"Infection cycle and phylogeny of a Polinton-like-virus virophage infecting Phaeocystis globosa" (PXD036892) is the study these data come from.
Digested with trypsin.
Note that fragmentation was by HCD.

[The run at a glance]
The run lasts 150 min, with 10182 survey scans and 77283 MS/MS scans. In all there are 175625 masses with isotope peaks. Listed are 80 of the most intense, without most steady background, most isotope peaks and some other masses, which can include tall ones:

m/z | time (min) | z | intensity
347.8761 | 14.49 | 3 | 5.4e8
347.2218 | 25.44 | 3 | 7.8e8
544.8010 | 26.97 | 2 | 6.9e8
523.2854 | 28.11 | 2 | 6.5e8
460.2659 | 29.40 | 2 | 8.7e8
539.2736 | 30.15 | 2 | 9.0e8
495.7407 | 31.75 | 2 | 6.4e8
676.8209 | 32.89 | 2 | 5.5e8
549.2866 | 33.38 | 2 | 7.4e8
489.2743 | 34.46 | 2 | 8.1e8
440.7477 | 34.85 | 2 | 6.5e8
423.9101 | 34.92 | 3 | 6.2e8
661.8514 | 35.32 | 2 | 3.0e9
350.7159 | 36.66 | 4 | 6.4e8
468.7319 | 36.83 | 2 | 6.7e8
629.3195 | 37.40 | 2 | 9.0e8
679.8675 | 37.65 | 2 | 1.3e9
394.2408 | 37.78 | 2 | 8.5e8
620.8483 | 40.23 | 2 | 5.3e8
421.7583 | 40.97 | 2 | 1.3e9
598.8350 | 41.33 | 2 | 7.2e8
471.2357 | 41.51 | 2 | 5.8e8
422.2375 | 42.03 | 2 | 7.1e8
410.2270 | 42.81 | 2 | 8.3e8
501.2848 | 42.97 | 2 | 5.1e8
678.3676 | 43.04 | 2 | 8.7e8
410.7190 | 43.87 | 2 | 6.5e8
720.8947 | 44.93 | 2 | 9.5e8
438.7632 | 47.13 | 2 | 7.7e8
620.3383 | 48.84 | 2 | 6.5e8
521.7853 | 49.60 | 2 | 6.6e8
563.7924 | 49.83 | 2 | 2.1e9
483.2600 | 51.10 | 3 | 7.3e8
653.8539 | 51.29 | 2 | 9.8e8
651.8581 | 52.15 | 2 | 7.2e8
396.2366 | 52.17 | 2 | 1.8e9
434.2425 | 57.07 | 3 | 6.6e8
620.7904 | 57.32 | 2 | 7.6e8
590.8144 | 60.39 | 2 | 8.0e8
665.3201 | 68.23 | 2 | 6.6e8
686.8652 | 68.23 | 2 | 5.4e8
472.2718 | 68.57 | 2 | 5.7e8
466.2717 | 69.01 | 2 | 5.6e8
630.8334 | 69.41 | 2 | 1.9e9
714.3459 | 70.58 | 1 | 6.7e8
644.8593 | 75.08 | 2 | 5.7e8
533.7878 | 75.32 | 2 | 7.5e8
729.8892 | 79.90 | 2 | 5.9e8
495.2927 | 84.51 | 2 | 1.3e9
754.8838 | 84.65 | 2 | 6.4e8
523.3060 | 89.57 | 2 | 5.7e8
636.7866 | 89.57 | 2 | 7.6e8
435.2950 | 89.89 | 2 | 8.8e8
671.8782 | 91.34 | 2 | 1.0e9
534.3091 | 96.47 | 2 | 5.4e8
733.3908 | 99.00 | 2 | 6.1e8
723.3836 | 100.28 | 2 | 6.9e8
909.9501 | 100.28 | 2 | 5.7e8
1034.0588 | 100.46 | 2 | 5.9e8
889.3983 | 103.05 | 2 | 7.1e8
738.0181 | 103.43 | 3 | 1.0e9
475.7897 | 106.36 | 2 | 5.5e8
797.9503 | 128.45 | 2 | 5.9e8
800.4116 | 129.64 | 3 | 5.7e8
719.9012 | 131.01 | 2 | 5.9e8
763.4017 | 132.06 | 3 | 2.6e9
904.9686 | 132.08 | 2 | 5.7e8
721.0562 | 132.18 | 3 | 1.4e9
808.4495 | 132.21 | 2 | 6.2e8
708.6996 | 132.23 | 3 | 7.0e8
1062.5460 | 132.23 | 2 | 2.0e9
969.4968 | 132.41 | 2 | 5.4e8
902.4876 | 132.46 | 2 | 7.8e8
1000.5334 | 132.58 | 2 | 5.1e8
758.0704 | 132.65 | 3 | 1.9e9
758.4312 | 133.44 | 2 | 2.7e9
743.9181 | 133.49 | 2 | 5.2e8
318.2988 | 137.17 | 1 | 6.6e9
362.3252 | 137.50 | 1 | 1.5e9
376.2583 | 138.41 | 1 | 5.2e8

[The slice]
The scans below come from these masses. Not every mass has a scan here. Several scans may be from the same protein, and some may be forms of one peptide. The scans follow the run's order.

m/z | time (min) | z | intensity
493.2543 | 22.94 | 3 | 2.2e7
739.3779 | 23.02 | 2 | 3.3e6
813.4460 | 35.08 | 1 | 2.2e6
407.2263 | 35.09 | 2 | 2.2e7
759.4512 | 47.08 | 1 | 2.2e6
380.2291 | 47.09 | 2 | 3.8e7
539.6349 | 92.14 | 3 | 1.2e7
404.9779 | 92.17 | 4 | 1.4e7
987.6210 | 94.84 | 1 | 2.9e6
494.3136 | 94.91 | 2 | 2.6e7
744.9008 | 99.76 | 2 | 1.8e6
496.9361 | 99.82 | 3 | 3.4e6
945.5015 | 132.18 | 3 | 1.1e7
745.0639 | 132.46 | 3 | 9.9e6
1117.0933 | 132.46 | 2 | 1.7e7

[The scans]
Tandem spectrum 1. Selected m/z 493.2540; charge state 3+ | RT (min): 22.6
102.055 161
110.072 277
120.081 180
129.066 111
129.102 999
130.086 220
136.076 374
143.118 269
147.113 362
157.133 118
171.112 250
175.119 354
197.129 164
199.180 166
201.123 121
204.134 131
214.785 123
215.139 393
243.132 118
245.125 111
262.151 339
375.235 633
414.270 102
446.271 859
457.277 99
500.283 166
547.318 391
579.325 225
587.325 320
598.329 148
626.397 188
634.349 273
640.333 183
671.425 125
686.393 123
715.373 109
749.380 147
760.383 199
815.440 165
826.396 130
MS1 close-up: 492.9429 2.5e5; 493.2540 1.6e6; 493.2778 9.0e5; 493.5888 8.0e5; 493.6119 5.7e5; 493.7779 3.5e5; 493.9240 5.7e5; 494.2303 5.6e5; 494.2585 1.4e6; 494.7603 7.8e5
Best hit: ELKTEGADSTAISR
Assignment confidence: high
Could also be: -
Protein: Acetyl-CoA carboxylase (PANT1444_LOCUS14217, A0A7S0EX54, Phaeocystis antarctica)
Explained peaks: 102.06 -> a1, 129.07 -> GA internal, 175.12 -> y1, 201.12 -> IS internal, 215.14 -> a2, 243.13 -> b2, 245.13 -> y2-17, 262.15 -> y2, 375.24 -> y3, 446.27 -> y4, 547.32 -> y5, 634.35 -> y6, 640.33 -> b6-18, 749.38 -> y7, 826.40 -> b8-18

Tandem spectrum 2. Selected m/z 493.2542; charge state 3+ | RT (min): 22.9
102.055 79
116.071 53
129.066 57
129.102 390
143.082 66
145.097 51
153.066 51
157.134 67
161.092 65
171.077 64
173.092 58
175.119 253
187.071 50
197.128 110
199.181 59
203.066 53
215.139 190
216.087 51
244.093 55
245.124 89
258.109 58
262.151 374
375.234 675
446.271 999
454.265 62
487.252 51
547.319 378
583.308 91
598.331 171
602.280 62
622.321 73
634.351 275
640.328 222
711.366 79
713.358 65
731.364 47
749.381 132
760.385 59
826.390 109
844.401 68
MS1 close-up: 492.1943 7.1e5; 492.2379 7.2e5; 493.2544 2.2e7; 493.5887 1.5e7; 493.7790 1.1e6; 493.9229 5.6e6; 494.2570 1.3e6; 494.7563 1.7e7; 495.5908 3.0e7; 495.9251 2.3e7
The same precursor as scan 1 and at about the same time. The peaks in common include that scan's y1, y2, y3, y4, y5, y6 and y7.
Best hit: ELKTEGADSTAISR
Assignment confidence: high
Could also be: -
Protein: Acetyl-CoA carboxylase (PANT1444_LOCUS14217, A0A7S0EX54, Phaeocystis antarctica)
Explained peaks: 102.06 -> a1, 129.07 -> GA internal, 145.10 -> TA-28 internal, 173.09 -> TA internal, 175.12 -> y1, 187.07 -> EG internal, 203.07 -> DS internal, 215.14 -> a2, 244.09 -> GAD internal, 245.12 -> y2-17, 258.11 -> EGA internal, 262.15 -> y2, 375.23 -> y3, 446.27 -> y4, 454.27 -> b4-18, 487.25 -> precursor-18(3+), 547.32 -> y5, 583.31 -> b5-18, 634.35 -> y6, 640.33 -> b6-18, 711.37 -> b7-18, 731.36 -> y7-18, 749.38 -> y7, 826.39 -> b8-18, 844.40 -> b8

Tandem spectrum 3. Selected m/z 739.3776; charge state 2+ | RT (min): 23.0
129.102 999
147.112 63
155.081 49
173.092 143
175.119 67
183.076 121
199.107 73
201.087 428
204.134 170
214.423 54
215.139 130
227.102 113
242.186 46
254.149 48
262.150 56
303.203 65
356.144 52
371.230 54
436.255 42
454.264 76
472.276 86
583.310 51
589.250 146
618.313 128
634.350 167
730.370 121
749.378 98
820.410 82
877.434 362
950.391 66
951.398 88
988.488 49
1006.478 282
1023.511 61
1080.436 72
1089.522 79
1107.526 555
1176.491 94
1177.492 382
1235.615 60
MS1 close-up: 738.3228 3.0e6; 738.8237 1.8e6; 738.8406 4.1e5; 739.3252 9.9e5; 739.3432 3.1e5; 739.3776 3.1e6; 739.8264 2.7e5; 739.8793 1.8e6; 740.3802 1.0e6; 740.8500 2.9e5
Same neutral mass as scan 2, at another charge and at about the same time. The peaks in common include scan 2's y1, y2, y6 and y7.
Best hit: ELKTEGADSTAISR
Assignment confidence: high
Could also be: -
Protein: Acetyl-CoA carboxylase (PANT1444_LOCUS14217, A0A7S0EX54, Phaeocystis antarctica)
Explained peaks: 155.08 -> TA-18 internal, 173.09 -> TA internal, 175.12 -> y1, 215.14 -> a2, 242.19 -> LK internal, 262.15 -> y2, 371.23 -> b3, 454.26 -> b4-18, 472.28 -> b4, 583.31 -> b5-18, 618.31 -> y12(2+), 634.35 -> y6, 730.37 -> precursor-18(2+), 749.38 -> y7, 820.41 -> y8, 877.43 -> y9, 1006.48 -> y10, 1089.52 -> y11-18, 1107.53 -> y11, 1235.62 -> y12

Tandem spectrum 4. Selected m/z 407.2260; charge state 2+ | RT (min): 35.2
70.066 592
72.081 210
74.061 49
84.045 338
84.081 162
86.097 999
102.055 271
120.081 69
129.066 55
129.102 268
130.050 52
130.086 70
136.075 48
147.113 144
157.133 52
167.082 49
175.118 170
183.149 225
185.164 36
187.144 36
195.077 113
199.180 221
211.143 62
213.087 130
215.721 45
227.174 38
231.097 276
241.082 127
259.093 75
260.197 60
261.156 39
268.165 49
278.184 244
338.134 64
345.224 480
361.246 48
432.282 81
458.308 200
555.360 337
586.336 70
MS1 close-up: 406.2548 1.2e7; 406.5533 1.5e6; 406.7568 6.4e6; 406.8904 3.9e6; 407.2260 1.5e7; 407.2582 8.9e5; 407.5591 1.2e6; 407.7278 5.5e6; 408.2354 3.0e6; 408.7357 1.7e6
Best hit: EEPLGLR
Assignment confidence: fairly high
Could also be: -
Protein: Acetyl-CoA carboxylase (PANT1444_LOCUS14217, A0A7S0EX54, Phaeocystis antarctica)
Explained peaks: 70.07 -> imm. P, 84.05 -> imm. E-18, 86.10 -> imm. L/I, 102.06 -> a1, 175.12 -> y1, 183.15 -> PL-28 internal, 211.14 -> PL internal, 231.10 -> a2, 241.08 -> b2-18, 259.09 -> b2, 268.17 -> PLG internal, 278.18 -> y5(2+), 338.13 -> b3-18, 345.22 -> y3, 458.31 -> y4, 555.36 -> y5

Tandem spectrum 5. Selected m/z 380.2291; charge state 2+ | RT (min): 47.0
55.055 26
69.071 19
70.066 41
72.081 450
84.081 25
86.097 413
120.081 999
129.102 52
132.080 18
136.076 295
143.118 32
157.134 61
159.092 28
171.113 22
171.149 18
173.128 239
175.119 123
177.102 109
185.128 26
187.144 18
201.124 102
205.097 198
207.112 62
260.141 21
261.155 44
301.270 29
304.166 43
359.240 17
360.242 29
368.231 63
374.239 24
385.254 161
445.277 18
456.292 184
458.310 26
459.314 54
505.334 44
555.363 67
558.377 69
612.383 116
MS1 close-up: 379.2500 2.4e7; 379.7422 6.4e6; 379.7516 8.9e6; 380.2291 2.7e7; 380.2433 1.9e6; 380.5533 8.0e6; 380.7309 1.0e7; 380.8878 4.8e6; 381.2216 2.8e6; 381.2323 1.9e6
Best hit: FGVAPLR
Assignment confidence: high
Could also be: -
Protein: Acetyl-CoA carboxylase (PANT1444_LOCUS14217, A0A7S0EX54, Phaeocystis antarctica)
Explained peaks: 70.07 -> imm. P, 72.08 -> imm. V, 86.10 -> imm. L/I, 120.08 -> imm. F, 143.12 -> VA-28 internal, 171.11 -> VA internal, 175.12 -> y1, 177.10 -> a2, 205.10 -> b2, 304.17 -> b3, 368.23 -> y3-17, 385.25 -> y3, 456.29 -> y4, 555.36 -> y5, 612.38 -> y6

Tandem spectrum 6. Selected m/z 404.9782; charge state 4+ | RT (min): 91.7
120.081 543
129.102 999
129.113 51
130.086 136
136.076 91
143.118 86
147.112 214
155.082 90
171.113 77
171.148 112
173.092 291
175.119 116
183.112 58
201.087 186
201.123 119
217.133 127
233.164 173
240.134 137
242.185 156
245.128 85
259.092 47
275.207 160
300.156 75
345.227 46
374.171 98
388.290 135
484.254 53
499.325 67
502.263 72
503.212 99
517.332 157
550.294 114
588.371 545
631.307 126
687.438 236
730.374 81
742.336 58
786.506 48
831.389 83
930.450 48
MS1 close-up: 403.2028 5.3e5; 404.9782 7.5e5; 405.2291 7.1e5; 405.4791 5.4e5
Best hit: unassigned

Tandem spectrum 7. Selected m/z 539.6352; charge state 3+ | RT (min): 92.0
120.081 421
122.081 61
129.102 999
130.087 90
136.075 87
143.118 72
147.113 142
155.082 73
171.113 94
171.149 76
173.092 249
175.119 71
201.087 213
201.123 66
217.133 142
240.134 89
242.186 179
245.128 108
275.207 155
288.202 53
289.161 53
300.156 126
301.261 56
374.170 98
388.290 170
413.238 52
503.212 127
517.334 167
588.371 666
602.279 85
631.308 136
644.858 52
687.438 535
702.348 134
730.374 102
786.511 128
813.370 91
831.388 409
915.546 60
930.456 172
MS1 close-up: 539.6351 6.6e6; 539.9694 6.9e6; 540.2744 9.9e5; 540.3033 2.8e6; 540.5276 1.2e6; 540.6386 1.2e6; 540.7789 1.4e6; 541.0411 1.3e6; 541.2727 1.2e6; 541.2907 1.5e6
Best hit: unassigned

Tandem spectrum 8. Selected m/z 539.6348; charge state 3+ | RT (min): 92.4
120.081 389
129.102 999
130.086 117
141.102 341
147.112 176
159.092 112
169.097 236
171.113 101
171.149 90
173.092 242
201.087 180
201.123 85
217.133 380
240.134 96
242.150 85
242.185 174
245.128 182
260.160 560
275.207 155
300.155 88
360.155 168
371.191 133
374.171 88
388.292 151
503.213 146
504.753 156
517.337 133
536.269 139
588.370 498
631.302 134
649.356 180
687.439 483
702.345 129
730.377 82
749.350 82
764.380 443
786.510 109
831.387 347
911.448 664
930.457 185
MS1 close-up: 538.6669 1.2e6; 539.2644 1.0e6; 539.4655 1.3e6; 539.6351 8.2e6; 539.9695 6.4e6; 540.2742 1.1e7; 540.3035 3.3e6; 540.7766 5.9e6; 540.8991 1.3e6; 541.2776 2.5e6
Best hit: not identified

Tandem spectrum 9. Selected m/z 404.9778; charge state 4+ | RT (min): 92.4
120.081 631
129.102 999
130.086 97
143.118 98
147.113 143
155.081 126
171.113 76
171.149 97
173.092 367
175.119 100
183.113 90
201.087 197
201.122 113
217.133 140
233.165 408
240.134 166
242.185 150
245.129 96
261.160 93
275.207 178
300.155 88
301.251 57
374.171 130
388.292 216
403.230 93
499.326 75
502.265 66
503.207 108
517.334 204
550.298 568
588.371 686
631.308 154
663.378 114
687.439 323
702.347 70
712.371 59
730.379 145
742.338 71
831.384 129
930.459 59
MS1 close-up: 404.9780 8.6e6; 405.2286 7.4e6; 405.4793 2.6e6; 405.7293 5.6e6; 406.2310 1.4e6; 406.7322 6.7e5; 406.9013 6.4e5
Best hit: unknown

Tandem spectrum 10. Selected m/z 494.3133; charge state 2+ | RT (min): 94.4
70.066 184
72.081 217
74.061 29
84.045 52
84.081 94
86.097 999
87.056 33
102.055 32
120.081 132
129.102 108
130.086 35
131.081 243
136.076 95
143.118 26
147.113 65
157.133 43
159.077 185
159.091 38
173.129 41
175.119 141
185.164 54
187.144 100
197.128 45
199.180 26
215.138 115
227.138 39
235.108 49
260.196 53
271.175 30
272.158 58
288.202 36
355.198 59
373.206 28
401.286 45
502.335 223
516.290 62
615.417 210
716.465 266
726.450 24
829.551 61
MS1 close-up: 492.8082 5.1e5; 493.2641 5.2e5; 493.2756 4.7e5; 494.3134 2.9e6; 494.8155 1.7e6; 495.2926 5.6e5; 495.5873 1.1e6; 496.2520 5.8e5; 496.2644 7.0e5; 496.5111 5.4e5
Best hit: SALTITLLR
Assignment confidence: high
Could also be: -
Protein: Acetyl-CoA carboxylase (PANT1444_LOCUS14217, A0A7S0EX54, Phaeocystis antarctica)
Explained peaks: 74.06 -> imm. T, 86.10 -> imm. L/I, 131.08 -> a2, 159.08 -> b2, 175.12 -> y1, 187.14 -> LT-28 internal, 197.13 -> LT-18 internal, 215.14 -> LT internal, 271.18 -> y2-17, 272.16 -> b3, 288.20 -> y2, 355.20 -> b4-18, 373.21 -> b4, 401.29 -> y3, 502.34 -> y4, 615.42 -> y5, 716.47 -> y6, 829.55 -> y7

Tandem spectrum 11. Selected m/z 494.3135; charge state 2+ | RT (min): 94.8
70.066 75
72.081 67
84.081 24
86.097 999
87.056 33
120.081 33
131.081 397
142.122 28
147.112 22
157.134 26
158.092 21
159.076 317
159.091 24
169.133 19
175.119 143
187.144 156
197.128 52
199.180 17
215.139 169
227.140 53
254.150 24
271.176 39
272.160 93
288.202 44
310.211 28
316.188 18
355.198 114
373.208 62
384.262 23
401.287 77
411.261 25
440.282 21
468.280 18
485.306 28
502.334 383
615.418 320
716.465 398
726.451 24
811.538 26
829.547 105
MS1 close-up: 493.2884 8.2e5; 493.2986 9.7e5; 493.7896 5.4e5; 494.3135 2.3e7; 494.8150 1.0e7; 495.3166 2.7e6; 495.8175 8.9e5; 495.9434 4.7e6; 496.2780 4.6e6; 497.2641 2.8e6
Same precursor as scan 10 and at about the same time. The peaks in common include scan 10's b4, y1, y2, y3, y4, y5, y6 and y7.
Best hit: SALTITLLR
Assignment confidence: high
Could also be: -
Protein: Acetyl-CoA carboxylase (PANT1444_LOCUS14217, A0A7S0EX54, Phaeocystis antarctica)
Explained peaks: 86.10 -> imm. L/I, 131.08 -> a2, 158.09 -> y1-17, 159.08 -> b2, 175.12 -> y1, 187.14 -> LT-28 internal, 197.13 -> LT-18 internal, 215.14 -> LT internal, 254.15 -> b3-18, 271.18 -> y2-17, 272.16 -> b3, 288.20 -> y2, 316.19 -> TIT internal, 355.20 -> b4-18, 373.21 -> b4, 384.26 -> y3-17, 401.29 -> y3, 468.28 -> b5-18, 485.31 -> precursor-18(2+), 502.33 -> y4, 615.42 -> y5, 716.47 -> y6, 811.54 -> y7-18, 829.55 -> y7

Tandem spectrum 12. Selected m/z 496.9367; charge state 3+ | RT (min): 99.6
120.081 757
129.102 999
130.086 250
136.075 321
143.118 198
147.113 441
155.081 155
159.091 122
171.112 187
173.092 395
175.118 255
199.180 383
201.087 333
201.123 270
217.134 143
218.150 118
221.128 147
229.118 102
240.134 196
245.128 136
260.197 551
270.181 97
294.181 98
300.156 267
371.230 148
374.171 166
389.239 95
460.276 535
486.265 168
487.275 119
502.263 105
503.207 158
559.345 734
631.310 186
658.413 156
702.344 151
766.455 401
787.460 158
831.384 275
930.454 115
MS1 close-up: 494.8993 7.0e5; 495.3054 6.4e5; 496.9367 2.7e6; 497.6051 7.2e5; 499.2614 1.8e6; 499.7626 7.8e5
Best hit: unassigned

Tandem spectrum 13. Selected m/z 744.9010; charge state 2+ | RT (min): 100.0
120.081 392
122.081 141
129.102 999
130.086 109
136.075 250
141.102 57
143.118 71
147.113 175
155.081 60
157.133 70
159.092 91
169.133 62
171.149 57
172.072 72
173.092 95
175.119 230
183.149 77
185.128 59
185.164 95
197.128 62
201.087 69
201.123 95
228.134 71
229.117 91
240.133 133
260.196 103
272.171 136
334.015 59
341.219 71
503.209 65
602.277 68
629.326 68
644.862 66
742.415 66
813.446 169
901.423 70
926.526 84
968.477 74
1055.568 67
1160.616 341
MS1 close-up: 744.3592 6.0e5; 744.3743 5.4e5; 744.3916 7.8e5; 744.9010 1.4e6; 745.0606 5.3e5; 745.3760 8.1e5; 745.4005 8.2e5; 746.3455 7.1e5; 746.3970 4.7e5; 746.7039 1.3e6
Best hit: no confident match

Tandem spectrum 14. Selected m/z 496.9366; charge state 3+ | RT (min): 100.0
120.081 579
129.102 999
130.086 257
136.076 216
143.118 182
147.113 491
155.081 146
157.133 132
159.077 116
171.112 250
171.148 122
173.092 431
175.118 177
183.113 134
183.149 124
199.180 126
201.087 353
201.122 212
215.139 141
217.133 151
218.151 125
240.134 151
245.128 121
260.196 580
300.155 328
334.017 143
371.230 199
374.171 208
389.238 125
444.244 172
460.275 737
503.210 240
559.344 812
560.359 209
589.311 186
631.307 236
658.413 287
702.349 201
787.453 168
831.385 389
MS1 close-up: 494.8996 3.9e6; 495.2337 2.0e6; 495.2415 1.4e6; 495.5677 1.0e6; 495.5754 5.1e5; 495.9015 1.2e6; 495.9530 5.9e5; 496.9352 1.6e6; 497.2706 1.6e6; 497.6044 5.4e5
Best hit: unidentified

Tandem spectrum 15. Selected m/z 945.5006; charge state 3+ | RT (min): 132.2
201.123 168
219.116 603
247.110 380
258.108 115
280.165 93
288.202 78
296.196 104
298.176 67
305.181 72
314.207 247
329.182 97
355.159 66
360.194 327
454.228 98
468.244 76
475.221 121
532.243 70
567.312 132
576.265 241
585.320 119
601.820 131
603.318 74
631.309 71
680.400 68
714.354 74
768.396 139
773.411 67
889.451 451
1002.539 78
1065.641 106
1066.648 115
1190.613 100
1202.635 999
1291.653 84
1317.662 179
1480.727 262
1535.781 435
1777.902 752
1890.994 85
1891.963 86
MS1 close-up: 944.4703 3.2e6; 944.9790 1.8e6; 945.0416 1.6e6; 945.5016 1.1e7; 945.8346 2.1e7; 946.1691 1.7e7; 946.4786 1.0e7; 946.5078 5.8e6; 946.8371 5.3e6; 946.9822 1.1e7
Best hit: MILDGVTVLLPTVYDPSELRSDITGK at M+2
Assignment confidence: fairly high
Could also be: -
Protein: Acetyl-CoA carboxylase (PANT1444_LOCUS14217, A0A7S0EX54, Phaeocystis antarctica)
Explained peaks: 201.12 -> y4-17(2+), 280.17 -> PTV-18 internal, 296.20 -> TVL-18 internal, 298.18 -> PTV internal, 305.18 -> y3, 314.21 -> TVL internal, 475.22 -> VYDP internal, 576.27 -> PTVYD internal, 601.82 -> y11(2+), 889.45 -> y16(2+), 1002.54 -> y18(2+), 1202.64 -> y11, 1317.66 -> y12, 1480.73 -> y13, 1777.90 -> y16, 1890.99 -> y17

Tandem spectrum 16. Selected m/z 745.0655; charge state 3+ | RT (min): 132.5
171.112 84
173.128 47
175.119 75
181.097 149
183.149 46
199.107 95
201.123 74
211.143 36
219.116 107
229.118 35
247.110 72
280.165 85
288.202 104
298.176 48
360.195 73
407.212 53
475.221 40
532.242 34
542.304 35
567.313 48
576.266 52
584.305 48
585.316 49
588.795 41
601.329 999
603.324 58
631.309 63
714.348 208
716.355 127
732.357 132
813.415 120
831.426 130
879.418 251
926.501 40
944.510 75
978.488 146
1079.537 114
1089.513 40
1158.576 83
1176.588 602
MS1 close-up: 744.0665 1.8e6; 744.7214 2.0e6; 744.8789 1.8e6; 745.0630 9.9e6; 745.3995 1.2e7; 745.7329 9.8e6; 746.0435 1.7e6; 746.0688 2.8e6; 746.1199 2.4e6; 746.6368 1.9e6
Best hit: MILDGVTVLLPTVYDPSELR at M+2
Assignment confidence: fairly high
Could also be: -
Protein: Acetyl-CoA carboxylase (PANT1444_LOCUS14217, A0A7S0EX54, Phaeocystis antarctica)
Explained peaks: 171.11 -> PT-28 internal, 173.13 -> VT-28 internal, 175.12 -> y1, 181.10 -> PT-18 internal, 183.15 -> LP-28 internal, 199.11 -> PT internal, 201.12 -> VT internal, 211.14 -> LP internal, 229.12 -> LD internal, 280.17 -> PTV-18 internal, 288.20 -> y2, 298.18 -> PTV internal, 475.22 -> VYDP internal, 576.27 -> PTVYD internal, 584.31 -> y5-17, 588.80 -> y10(2+), 601.33 -> y5, 716.36 -> y6, 879.42 -> y7, 978.49 -> y8, 1079.54 -> y9, 1158.58 -> y10-18, 1176.59 -> y10

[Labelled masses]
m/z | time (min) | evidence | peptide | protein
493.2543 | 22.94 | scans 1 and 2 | ELKTEGADSTAISR | Acetyl-CoA carboxylase (A0A7S0EX54)
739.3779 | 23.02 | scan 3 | ELKTEGADSTAISR | Acetyl-CoA carboxylase (A0A7S0EX54)
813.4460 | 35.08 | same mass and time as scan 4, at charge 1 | EEPLGLR | Acetyl-CoA carboxylase (A0A7S0EX54)
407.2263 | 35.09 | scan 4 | EEPLGLR | Acetyl-CoA carboxylase (A0A7S0EX54)
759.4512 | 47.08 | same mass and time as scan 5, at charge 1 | FGVAPLR | Acetyl-CoA carboxylase (A0A7S0EX54)
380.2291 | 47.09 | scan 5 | FGVAPLR | Acetyl-CoA carboxylase (A0A7S0EX54)
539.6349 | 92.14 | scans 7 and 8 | no label | -
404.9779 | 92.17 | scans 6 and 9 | no label | -
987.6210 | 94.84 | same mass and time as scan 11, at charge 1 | SALTITLLR | Acetyl-CoA carboxylase (A0A7S0EX54)
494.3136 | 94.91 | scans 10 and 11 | SALTITLLR | Acetyl-CoA carboxylase (A0A7S0EX54)
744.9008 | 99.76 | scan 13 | no label | -
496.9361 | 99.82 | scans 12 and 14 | no label | -
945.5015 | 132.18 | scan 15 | MILDGVTVLLPTVYDPSELRSDITGK at M+2 | Acetyl-CoA carboxylase (A0A7S0EX54)
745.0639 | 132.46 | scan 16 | MILDGVTVLLPTVYDPSELR at M+2 | Acetyl-CoA carboxylase (A0A7S0EX54)
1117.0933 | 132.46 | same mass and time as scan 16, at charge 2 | MILDGVTVLLPTVYDPSELR at M+2 | Acetyl-CoA carboxylase (A0A7S0EX54)

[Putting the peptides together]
- Scans 1, 2, 3, 4, 5, 10, 11, 15 and 16: 6 peptides of Acetyl-CoA carboxylase (PANT1444_LOCUS14217, A0A7S0EX54, Phaeocystis antarctica). These scans cover residues 723-755, 1029-1037, 1046-1052 and 1101-1114 of its 2168 residues.